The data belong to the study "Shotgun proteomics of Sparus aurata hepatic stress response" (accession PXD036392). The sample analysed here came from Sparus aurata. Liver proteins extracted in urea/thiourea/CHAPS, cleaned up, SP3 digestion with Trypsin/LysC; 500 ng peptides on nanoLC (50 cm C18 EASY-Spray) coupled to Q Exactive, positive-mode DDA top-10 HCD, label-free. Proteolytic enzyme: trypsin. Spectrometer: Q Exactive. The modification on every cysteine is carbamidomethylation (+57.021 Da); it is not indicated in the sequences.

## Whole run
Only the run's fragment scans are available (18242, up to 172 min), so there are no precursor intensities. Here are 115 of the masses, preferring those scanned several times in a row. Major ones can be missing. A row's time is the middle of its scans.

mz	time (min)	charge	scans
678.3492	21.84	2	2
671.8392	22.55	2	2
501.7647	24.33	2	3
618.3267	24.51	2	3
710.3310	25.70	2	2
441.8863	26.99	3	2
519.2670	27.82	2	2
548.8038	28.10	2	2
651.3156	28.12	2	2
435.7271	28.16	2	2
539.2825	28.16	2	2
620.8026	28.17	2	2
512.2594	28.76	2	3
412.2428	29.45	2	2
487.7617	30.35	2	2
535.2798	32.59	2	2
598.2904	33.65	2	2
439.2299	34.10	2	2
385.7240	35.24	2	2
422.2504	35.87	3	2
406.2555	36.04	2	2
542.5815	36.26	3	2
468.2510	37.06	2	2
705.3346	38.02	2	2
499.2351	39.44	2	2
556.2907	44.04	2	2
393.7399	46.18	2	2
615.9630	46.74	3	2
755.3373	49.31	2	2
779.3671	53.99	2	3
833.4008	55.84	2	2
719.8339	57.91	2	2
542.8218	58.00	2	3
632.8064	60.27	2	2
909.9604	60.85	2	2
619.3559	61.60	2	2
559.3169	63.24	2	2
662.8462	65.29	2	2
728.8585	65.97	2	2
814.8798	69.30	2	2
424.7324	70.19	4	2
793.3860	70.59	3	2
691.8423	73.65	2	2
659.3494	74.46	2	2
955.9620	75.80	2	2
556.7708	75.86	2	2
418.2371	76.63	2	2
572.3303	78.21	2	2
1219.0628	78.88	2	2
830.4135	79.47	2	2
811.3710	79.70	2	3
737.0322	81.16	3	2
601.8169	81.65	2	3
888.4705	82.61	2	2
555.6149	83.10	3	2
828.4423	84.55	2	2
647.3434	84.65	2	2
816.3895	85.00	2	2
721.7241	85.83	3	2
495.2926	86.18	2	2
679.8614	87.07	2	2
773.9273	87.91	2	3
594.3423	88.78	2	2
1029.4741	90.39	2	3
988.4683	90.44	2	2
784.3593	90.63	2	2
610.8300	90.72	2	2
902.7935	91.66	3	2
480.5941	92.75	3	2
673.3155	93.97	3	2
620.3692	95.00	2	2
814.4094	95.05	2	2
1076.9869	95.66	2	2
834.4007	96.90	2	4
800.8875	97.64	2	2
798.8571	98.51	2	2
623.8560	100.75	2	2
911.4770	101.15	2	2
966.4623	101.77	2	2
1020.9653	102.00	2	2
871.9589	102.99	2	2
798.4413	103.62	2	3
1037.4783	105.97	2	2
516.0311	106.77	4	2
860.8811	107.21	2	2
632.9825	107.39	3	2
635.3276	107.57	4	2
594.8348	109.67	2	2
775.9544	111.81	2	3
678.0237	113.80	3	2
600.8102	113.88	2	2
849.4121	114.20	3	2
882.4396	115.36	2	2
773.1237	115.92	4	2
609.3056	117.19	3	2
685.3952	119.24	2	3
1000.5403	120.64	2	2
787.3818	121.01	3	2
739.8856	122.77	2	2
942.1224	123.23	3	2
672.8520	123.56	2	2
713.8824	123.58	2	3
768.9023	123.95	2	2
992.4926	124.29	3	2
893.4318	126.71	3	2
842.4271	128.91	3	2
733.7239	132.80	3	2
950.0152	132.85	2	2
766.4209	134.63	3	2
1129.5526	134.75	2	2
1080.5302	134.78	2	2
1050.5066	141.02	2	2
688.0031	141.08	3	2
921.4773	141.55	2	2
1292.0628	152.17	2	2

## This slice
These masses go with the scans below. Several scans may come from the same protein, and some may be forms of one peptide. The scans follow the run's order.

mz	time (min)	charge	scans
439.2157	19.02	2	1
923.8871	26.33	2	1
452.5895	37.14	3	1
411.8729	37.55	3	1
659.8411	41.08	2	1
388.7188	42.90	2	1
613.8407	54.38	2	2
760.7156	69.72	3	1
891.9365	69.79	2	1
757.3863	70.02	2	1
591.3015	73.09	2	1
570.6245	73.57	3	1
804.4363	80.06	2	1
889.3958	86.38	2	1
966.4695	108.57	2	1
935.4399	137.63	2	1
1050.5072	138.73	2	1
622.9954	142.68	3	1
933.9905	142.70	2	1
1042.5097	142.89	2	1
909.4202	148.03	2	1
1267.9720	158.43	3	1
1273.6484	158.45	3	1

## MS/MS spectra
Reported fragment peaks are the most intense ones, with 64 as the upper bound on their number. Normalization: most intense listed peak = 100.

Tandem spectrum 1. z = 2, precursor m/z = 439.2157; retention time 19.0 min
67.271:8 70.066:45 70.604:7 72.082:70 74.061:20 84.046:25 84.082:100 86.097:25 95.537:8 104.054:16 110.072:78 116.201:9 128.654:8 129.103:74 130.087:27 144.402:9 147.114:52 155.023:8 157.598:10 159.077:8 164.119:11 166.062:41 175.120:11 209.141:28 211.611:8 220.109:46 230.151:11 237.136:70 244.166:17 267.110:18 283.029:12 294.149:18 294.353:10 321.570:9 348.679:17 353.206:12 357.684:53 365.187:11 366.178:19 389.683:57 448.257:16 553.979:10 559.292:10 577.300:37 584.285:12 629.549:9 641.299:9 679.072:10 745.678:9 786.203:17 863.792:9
Peak annotations: y1 at 147.114, y2 at 294.149, y3 at 365.187, y5 at 641.299, y6++ at 389.683, b2 at 237.136, b3 at 366.178, b5 at 584.285, y1-H2O at 129.103, y1-NH3 at 130.087, y2-CH4SO at 230.151, y4-CH4SO at 448.257, y5-CH4SO at 577.300, y6-CH4SO++ at 357.684, a2 at 209.141, imm(V) at 72.082, imm(E-H2O) at 84.046, imm(K-NH3) at 84.082, imm(M) at 104.054, imm(H) at 110.072
Top candidate: VHEFAM(ox)K
Confidence: almost certain, 99%
Source protein: Probable imidazolonepropionase (AMDHD1, A0A671WWB4)

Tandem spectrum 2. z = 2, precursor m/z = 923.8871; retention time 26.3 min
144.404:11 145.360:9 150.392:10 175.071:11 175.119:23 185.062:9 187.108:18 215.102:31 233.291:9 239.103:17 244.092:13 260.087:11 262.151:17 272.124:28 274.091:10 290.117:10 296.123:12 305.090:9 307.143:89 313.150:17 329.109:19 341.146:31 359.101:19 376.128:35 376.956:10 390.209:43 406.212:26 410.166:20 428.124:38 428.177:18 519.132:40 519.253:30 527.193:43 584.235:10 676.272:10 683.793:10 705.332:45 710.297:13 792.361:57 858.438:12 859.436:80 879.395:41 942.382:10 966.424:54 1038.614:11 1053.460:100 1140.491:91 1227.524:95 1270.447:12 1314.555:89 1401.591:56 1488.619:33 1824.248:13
Peak annotations: y1 at 175.119, y2 at 262.151, y3 at 390.209, y4 at 519.253, y5 at 705.332, y6 at 792.361, y7 at 879.395, y8 at 966.424, y9 at 1053.460, y10 at 1140.491, y11 at 1227.524, y12 at 1314.555, y13 at 1401.591, y14 at 1488.619, b2 at 215.102, b3 at 272.124, b4-H2O at 341.146, b5-H2O at 428.177, a2 at 187.108, internal SS at 175.071, internal DGS at 260.087
Top candidate: VDGSSSSSSSSSSWEQSR
Confidence: almost certain, 99%
Source protein: Ig-like domain-containing protein (A0A671TI55)

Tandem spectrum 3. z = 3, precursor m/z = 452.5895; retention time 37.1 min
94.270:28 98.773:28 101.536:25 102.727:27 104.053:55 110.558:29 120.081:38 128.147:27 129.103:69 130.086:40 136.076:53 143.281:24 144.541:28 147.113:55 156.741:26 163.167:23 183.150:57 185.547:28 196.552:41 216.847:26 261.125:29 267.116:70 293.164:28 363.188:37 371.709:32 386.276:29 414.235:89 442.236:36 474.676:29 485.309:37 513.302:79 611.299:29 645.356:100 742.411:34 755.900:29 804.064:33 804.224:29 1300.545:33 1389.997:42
Peak annotations: y1 at 147.113, y6 at 645.356, y7 at 742.411, y7++ at 371.709, b4 at 414.235, b5 at 513.302, y1-H2O at 129.103, y1-NH3 at 130.086, a5 at 485.309
Top candidate: KADVVTPN(deam)GLNVK
Confidence: highly likely, 85%
Other contenders: KADVVTPNGLN(deam)VK - less likely, 10%
The site of the modification is ambiguous.
Source protein: Glycogen [starch] synthase (GYS2, A0A671V7A9)

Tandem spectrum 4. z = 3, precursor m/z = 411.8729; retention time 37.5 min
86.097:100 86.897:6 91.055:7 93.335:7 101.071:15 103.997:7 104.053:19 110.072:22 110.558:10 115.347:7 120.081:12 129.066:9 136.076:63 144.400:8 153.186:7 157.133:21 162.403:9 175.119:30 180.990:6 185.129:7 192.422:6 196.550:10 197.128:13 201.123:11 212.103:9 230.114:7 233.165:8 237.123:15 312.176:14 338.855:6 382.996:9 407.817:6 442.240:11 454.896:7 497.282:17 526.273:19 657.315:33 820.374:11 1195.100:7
Peak annotations: y1 at 175.119, y2 at 312.176, y4 at 526.273, y5 at 657.315, y6 at 820.374, b2 at 185.129, a2 at 157.133, internal AG-CO at 101.071, internal AG at 129.066, internal GAT-H2O at 212.103, internal GAT at 230.114, imm(L/I) at 86.097, imm(M) at 104.053, imm(H) at 110.072, imm(Y) at 136.076
Top candidate: LAGATYMDVHR
Confidence: almost certain, 99%
Source protein: Probable imidazolonepropionase (AMDHD1, A0A671WWB4)

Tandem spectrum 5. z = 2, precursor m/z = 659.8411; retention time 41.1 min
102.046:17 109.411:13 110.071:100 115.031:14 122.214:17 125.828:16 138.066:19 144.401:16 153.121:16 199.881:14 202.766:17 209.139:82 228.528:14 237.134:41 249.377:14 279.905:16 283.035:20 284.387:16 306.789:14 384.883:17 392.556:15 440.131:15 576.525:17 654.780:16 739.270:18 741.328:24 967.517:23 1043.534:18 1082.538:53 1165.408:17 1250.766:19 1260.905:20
Peak annotations: y8 at 967.517, y9 at 1082.538, b2 at 237.134, a2 at 209.139, imm(H) at 110.071
Top candidate: HVDTSLTYINR
Confidence: about even, 60%
Other contenders: another sequence or form - about even, 40%
Source protein: Reticulon (rtn3, A0A671VWP3), if the peptide is right

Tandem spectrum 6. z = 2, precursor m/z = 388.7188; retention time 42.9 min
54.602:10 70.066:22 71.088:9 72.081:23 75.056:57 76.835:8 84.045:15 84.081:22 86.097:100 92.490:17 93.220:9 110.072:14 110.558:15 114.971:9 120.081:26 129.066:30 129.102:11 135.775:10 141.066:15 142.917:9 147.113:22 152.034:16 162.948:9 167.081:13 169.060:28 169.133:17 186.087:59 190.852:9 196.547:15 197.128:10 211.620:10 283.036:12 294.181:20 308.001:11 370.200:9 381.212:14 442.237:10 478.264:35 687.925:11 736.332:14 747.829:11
Peak annotations: y1 at 147.113, y2 at 294.181, y3 at 381.212, y4 at 478.264, b2 at 186.087, y1-H2O at 129.102, b2-NH3 at 169.060, imm(P) at 70.066, imm(Q-NH3) at 84.045, imm(K-NH3) at 84.081, imm(L/I) at 86.097, imm(F) at 120.081
Top candidate: GQLPSFK
Confidence: more likely than not, 80%
Other contenders: another sequence or form - less likely, 20%
Source protein: Glutathione S-transferase rho (LOC115578778, A0A671U177), if the peptide is right

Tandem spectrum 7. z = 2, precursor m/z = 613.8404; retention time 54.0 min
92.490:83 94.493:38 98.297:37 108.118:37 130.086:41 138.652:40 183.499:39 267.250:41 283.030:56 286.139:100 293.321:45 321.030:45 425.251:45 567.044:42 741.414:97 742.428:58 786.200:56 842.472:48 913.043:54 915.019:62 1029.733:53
Peak annotations: y7 at 741.414, y8 at 842.472, b3 at 286.139, y1-NH3 at 130.086
Top candidate: ADVVTPNGLNVK
Confidence: highly likely, 90%
Source protein: Glycogen [starch] synthase (GYS2, A0A671V7A9)

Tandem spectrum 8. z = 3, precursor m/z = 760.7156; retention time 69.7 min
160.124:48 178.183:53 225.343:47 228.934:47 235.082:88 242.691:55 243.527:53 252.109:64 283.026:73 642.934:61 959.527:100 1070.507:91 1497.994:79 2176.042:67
Peak annotations: y9 at 959.527, b2 at 252.109, b2-NH3 at 235.082
Top candidate: NHNTINMRPQDPTAFSPLAR
Confidence: about even, 60%
Other contenders: another sequence or form - about even, 40%
Source protein: Alpha glucosidase 2 (gaa2, A0A671TJB7), if the peptide is right

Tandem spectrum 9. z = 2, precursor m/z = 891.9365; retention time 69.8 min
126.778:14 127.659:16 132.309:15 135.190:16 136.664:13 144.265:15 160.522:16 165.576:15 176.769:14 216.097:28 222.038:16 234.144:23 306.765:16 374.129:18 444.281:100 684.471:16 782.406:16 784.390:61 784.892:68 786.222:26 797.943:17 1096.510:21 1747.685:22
Peak annotations: y2 at 234.144, y4 at 444.281, y14++ at 784.390, b2 at 216.097, y14++ 13C at 784.892
Top candidate: TNPPQDEGWNTVPISK
Confidence: about even, 60%
Other contenders: another sequence or form - about even, 40%
Source protein: Eukaryotic translation initiation factor 4 gamma, 1a (EIF4G1, A0A671UT41), if the peptide is right

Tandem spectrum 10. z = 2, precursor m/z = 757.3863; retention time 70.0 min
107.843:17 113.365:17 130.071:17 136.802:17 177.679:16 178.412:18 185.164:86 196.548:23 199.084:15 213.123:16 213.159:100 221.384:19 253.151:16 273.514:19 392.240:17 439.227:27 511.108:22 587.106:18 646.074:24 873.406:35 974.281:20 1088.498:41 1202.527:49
Peak annotations: y3 at 439.227, y7 at 873.406, y9 at 1088.498, y10 at 1202.527, b2 at 213.159, a2 at 185.164
Top candidate: VLVNSQDATFTYR
Confidence: highly likely, 90%
Source protein: Alpha glucosidase 2 (gaa2, A0A671TJB7)

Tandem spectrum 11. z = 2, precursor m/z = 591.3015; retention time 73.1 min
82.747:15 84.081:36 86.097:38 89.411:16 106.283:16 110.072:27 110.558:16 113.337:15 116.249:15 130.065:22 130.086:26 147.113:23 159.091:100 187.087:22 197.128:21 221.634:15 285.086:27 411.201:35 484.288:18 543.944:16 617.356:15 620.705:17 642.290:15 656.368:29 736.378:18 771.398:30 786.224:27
Peak annotations: y1 at 147.113, y4 at 484.288, y6 at 656.368, y7 at 771.398, b3 at 411.201, y1-NH3 at 130.086, a2 at 197.128, imm(K-NH3) at 84.081, imm(L/I) at 86.097, imm(H) at 110.072, imm(W) at 159.091
Top candidate: (pyro)-QLWDTAHTVK
Confidence: highly likely, 90%
Source protein: Glycogen [starch] synthase (GYS2, A0A671V7A9)

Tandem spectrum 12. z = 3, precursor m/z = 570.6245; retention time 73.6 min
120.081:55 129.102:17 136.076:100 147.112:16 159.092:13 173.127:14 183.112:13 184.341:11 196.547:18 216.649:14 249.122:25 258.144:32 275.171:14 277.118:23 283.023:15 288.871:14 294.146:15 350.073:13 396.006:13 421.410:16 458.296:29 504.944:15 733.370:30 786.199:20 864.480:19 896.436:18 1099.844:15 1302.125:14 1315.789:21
Peak annotations: none
Top candidate: no reliable match

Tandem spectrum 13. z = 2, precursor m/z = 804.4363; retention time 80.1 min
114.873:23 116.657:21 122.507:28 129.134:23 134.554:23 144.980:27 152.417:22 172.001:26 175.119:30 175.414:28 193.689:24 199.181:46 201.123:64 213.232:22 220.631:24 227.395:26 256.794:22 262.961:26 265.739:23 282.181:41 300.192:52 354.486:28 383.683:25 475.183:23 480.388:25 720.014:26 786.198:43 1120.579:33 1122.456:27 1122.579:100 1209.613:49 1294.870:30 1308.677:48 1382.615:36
Peak annotations: y1 at 175.119, y10 at 1122.579, y11 at 1209.613, y12 at 1308.677, b2 at 201.123, b3 at 300.192, b3-H2O at 282.181
Top candidate: VTVVSPSDTVIYTAR
Confidence: highly likely, 90%
Source protein: Aminopeptidase NAALADL1 (NAALADL1, A0A671WYT7)

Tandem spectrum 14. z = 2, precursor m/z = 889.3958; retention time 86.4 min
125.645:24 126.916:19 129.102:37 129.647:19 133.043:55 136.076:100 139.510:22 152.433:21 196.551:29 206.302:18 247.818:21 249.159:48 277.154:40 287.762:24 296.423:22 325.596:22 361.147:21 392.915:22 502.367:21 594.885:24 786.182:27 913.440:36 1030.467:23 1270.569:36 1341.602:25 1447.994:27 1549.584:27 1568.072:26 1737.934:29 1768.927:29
Peak annotations: y7 at 913.440, y11 at 1270.569, y12 at 1341.602, b2 at 277.154, y1-H2O at 129.102, a2 at 249.159, imm(C(cam)) at 133.043, imm(Y) at 136.076
Top candidate: YLCAGNADFYNNLDK
Confidence: highly likely, 90%
Source protein: Glycogen [starch] synthase (GYS2, A0A671V7A9)

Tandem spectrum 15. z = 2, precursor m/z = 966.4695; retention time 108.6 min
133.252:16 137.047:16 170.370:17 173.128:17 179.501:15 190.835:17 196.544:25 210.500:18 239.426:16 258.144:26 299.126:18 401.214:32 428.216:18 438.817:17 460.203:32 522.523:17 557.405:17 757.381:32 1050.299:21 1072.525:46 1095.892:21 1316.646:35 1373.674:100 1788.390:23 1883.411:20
Peak annotations: y3 at 401.214, y7 at 757.381, y10 at 1072.525, y12 at 1316.646, y13 at 1373.674, b5 at 460.203, internal SGL at 258.144
Top candidate: SDSGLVGPFSLDSPATPER
Confidence: highly likely, 90%
Source protein: Xanthine dehydrogenase/oxidase (LOC115577014, A0A671YSL1)

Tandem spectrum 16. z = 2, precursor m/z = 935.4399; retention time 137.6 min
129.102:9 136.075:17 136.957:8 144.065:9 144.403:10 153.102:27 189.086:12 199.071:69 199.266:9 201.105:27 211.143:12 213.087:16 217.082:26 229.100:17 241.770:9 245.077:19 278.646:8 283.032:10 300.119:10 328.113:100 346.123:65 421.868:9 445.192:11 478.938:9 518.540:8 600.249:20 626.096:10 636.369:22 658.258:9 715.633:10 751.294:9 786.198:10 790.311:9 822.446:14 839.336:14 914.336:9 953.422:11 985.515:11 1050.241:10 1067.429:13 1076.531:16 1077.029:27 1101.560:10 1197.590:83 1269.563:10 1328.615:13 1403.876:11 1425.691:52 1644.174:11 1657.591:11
Peak annotations: y6 at 636.369, y7 at 822.446, y8 at 985.515, y10 at 1197.590, y11 at 1328.615, y12 at 1425.691, b2 at 217.082, b3 at 346.123, b4 at 445.192, y1-H2O at 129.102, b2-H2O at 199.071, b3-H2O at 328.113, a2 at 189.086, internal PM-CO at 201.105, internal PD at 213.087, internal PM at 229.100, imm(Y) at 136.075
Top candidate: DTEVPMPDYWGGYIVK
Confidence: almost certain, 99%
Source protein: pyridoxal 5'-phosphate synthase (PNPO, A0A671WPR2)

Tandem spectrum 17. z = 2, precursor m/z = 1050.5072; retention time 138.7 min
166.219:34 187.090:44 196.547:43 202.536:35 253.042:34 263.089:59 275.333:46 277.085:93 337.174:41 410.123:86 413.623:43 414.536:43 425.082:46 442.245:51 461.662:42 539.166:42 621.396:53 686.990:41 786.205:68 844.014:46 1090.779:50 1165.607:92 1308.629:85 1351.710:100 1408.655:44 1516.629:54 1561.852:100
Peak annotations: y5 at 621.396, y10 at 1165.607, y12 at 1351.710, y14 at 1561.852, b2 at 263.089, b3 at 410.123, b4 at 539.166
Top candidate: MMM(ox)EPLSVNDSEVFTIIK
Confidence: highly likely, 85%
Other contenders: another sequence or form - less likely, 15%
Source protein: Serine hydroxymethyltransferase (SHMT1, A0A671WIA5)

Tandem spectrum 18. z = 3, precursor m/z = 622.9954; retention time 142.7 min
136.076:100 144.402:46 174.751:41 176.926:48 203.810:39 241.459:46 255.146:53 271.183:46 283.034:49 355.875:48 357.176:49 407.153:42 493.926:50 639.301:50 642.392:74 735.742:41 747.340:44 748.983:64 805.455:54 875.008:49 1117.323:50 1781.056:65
Peak annotations: y6 at 642.392, y7 at 805.455, b3 at 407.153, y2-NH3 at 255.146, b6-NH3 at 747.340, internal DQL at 357.176, imm(Y) at 136.076
Top candidate: YDQLFPNLAYGVLTPR
Confidence: about even, 60%
Other contenders: another sequence or form - about even, 40%
Source protein: Cytochrome P450 family 8 subfamily B member 1, tandem duplicate 3 (CYP8B1, A0A671Y8T3), if the peptide is right

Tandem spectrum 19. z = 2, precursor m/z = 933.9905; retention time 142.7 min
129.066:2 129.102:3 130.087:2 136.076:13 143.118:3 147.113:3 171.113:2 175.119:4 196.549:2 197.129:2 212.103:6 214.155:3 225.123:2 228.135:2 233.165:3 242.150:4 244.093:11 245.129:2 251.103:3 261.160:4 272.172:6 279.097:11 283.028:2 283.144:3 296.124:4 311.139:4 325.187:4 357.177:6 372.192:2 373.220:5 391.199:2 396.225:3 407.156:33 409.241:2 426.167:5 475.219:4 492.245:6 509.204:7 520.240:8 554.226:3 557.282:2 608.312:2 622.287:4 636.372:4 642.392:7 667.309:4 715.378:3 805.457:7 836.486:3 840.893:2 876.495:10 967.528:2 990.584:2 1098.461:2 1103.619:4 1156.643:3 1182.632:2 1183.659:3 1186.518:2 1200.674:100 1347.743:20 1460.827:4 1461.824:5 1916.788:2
Peak annotations: y1 at 175.119, y2 at 272.172, y3 at 373.220, y6 at 642.392, y7 at 805.457, y8 at 876.495, y10 at 1103.619, y11 at 1200.674, y12 at 1347.743, y13 at 1460.827, b2 at 279.097, b3 at 407.156, b4 at 520.240, b5 at 667.309, a2 at 251.103, a4 at 492.245, internal PN at 212.103, internal QL-CO at 214.155, internal NL at 228.135, internal LF-CO at 233.165, internal QL at 242.150, internal DQ at 244.093, internal FP at 245.129, internal LF at 261.160, internal PNL at 325.187, internal DQL at 357.177, internal AYGV at 391.199, internal PNLA at 396.225, imm(Y) at 136.076, y13 13C at 1461.824
Top candidate: YDQLFPNLAYGVLTPR
Confidence: almost certain, 99%
Source protein: Cytochrome P450 family 8 subfamily B member 1, tandem duplicate 3 (CYP8B1, A0A671Y8T3)
Probable second peptide in the scan: GIESVTEMVDANTICNTMTVGGIVYK (3+, m/z 934.78): y1 at 147.113, b2 at 171.113, y3 at 409.241, y6 at 636.372, y8 at 836.486, y9 at 967.528

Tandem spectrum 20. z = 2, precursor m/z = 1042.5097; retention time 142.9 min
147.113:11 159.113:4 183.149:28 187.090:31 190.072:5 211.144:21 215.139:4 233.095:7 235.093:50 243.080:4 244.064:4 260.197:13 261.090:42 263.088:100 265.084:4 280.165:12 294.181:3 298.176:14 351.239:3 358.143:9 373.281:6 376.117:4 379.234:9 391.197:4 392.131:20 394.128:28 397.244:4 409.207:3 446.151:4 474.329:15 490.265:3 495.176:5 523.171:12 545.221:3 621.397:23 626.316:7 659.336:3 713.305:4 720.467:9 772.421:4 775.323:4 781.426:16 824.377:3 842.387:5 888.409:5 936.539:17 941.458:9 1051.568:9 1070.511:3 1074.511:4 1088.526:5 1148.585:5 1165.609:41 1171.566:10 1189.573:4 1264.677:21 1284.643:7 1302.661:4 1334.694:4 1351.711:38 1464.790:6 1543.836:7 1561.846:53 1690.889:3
Relative to scan 17, this peptide measures about 15.99 Da lighter. Recurring here: scan 17's b2, y5, y10, y12 and y14. Shifted by that mass: that scan's b3 to 394.128, b4 to 523.171.
Peak annotations: y1 at 147.113, y2 at 260.197, y3 at 373.281, y4 at 474.329, y5 at 621.397, y6 at 720.467, y8 at 936.539, y9 at 1051.568, y10 at 1165.609, y11 at 1264.677, y12 at 1351.711, y13 at 1464.790, y14 at 1561.846, y14++ at 781.426, y15 at 1690.889, b2 at 263.088, b3 at 394.128, b4 at 523.171, y10-NH3 at 1148.585, y12-NH3 at 1334.694, y14-H2O at 1543.836, y14-H2O++ at 772.421, b3-H2O at 376.117, a2 at 235.093, a4 at 495.176, internal PL-CO at 183.149, internal PL at 211.144, internal TI at 215.139, internal ME-CO at 233.095, internal ME-H2O at 243.080, internal ME at 261.090, internal PLS-H2O at 280.165, internal PLS at 298.176, internal MEP at 358.143, internal MME at 392.131, internal PLSV at 397.244, internal NDSE at 446.151, internal PLSVND at 626.316
Top candidate: MMMEPLSVNDSEVFTIIK
Confidence: almost certain, 99%
Source protein: Serine hydroxymethyltransferase (SHMT1, A0A671WIA5)

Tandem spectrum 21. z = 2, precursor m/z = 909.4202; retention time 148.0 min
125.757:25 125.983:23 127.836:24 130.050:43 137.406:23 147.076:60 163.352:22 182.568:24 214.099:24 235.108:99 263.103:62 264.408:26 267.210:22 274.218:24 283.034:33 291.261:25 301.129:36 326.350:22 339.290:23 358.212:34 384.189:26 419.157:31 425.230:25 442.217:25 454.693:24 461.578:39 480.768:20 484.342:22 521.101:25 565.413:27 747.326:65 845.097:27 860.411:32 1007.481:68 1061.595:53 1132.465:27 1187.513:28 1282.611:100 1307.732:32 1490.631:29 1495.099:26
Peak annotations: y1 at 147.076, y6 at 747.326, y7 at 860.411, y8 at 1007.481, y10 at 1282.611, b2 at 263.103, y1-NH3 at 130.050, b4-H2O at 419.157, a2 at 235.108
Top candidate: DFSSVFQFLREEEGQ
Confidence: highly likely, 90%
Source protein: 3-hydroxyisobutyrate dehydrogenase (HIBADH, A0A671UV77)

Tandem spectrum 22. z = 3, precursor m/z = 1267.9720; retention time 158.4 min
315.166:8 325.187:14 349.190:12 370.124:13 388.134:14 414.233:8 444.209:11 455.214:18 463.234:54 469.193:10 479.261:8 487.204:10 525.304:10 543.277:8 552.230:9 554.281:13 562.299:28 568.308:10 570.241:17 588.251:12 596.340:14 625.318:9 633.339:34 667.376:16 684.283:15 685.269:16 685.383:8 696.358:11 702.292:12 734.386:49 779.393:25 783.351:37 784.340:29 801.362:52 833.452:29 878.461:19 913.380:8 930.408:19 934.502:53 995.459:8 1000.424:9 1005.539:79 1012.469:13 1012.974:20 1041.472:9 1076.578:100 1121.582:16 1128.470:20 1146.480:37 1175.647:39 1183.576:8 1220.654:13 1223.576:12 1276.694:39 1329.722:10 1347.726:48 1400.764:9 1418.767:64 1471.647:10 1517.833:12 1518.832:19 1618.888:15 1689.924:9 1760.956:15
Peak annotations: y3 at 349.190, y4 at 463.234, y5 at 562.299, y6 at 633.339, y7 at 734.386, y8 at 833.452, y9 at 934.502, y10 at 1005.539, y11 at 1076.578, y12 at 1175.647, y13 at 1276.694, y14 at 1347.726, y15 at 1418.767, y16 at 1517.833, y17 at 1618.888, y18 at 1689.924, y19 at 1760.956, b3 at 388.134, b4 at 487.204, b5 at 588.251, b6 at 702.292, b7 at 801.362, b8 at 930.408, b10 at 1146.480, b13 at 1471.647, y14-H2O at 1329.722, y15-H2O at 1400.764, b3-H2O at 370.124, b4-H2O at 469.193, b5-H2O at 570.241, b6-H2O at 684.283, b6-NH3 at 685.269, b7-H2O at 783.351, b7-NH3 at 784.340, b8-NH3 at 913.380, b10-H2O at 1128.470, internal VTN at 315.166, internal VTNV at 414.233, internal EVTN at 444.209, internal EPEV at 455.214, internal PEVEV at 554.281, internal PEVEVA at 625.318, y16 13C at 1518.832
Top candidate: EEEVTNVESEPEVEVAATVAATVAATVAATVTAVNMAK
Confidence: almost certain, 99%
Source protein: Eukaryotic translation initiation factor 4 gamma, 1a (EIF4G1, A0A671UT41)

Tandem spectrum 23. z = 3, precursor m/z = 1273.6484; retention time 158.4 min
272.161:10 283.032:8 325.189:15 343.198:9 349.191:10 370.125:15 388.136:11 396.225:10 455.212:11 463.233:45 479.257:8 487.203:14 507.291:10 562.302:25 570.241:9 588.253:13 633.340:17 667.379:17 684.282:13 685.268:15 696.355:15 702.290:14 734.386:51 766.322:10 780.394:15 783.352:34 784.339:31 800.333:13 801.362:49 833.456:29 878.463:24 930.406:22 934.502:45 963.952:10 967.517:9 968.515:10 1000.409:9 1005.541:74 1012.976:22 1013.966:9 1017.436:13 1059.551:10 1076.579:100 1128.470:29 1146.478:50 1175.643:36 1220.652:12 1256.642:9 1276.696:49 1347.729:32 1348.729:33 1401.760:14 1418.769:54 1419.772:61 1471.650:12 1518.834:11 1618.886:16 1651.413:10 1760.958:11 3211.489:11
Peak annotations: y3 at 349.191, y4 at 463.233, y5 at 562.302, y6 at 633.340, y7 at 734.386, y8 at 833.456, y9 at 934.502, y10 at 1005.541, y11 at 1076.579, y12 at 1175.643, y13 at 1276.696, y14 at 1347.729, y15 at 1418.769, y17 at 1618.886, y19 at 1760.958, b3 at 388.136, b4 at 487.203, b5 at 588.253, b6 at 702.290, b7 at 801.362, b8 at 930.406, b9 at 1017.436, b10 at 1146.478, y11-NH3 at 1059.551, b3-H2O at 370.125, b5-H2O at 570.241, b6-H2O at 684.282, b6-NH3 at 685.268, b7-H2O at 783.352, b7-NH3 at 784.339, b9-NH3 at 1000.409, b10-H2O at 1128.470, internal ATV at 272.161, internal VAAT at 343.198, y14 13C at 1348.729, y15 13C at 1419.772
Top candidate: EEEVTNVESEP(ox)EVEVAATVAATVAATVAATVTAVNMAK at M+1
Confidence: highly likely, 90%
Source protein: Eukaryotic translation initiation factor 4 gamma, 1a (EIF4G1, A0A671UT41)

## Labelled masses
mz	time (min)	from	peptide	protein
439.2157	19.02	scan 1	VHEFAM(ox)K	AMDHD1
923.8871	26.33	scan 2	VDGSSSSSSSSSSWEQSR	Ig-like domain-containing protein (A0A671TI55)
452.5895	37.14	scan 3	KADVVTPN(deam)GLNVK (site uncertain)	GYS2
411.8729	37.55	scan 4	LAGATYMDVHR	AMDHD1
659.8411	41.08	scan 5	HVDTSLTYINR (uncertain)	rtn3, if the peptide is right
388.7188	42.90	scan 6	GQLPSFK (uncertain)	Glutathione S-transferase rho (A0A671U177), if the peptide is right
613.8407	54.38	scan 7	ADVVTPNGLNVK	GYS2
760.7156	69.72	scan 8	NHNTINMRPQDPTAFSPLAR (uncertain)	gaa2, if the peptide is right
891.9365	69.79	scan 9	TNPPQDEGWNTVPISK (uncertain)	EIF4G1, if the peptide is right
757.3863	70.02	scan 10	VLVNSQDATFTYR	gaa2
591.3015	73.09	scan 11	(pyro)-QLWDTAHTVK	GYS2
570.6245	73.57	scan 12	unassigned	-
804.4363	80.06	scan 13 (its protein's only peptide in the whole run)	VTVVSPSDTVIYTAR	NAALADL1 (rests on one peptide)
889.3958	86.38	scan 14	YLCAGNADFYNNLDK	GYS2
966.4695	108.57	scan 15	SDSGLVGPFSLDSPATPER	Xanthine dehydrogenase/oxidase (A0A671YSL1)
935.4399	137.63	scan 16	DTEVPMPDYWGGYIVK	PNPO
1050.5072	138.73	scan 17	MMM(ox)EPLSVNDSEVFTIIK	SHMT1
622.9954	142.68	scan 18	YDQLFPNLAYGVLTPR (uncertain)	CYP8B1, if the peptide is right
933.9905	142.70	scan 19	YDQLFPNLAYGVLTPR	CYP8B1
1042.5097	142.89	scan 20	MMMEPLSVNDSEVFTIIK	SHMT1
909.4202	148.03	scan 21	DFSSVFQFLREEEGQ	HIBADH
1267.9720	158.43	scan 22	EEEVTNVESEPEVEVAATVAATVAATVAATVTAVNMAK	EIF4G1
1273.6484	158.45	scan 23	EEEVTNVESEP(ox)EVEVAATVAATVAATVAATVTAVNMAK at M+1	EIF4G1

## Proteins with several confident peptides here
- Scans 1 and 4: 2 peptides of Probable imidazolonepropionase (AMDHD1, A0A671WWB4). These scans cover residues 97-114 of its 432 residues.
- Scans 3, 7, 11 and 14: 4 peptides of Glycogen [starch] synthase (GYS2, A0A671V7A9). These scans cover residues 214-228, 275-287 and 390-399 of its 704 residues.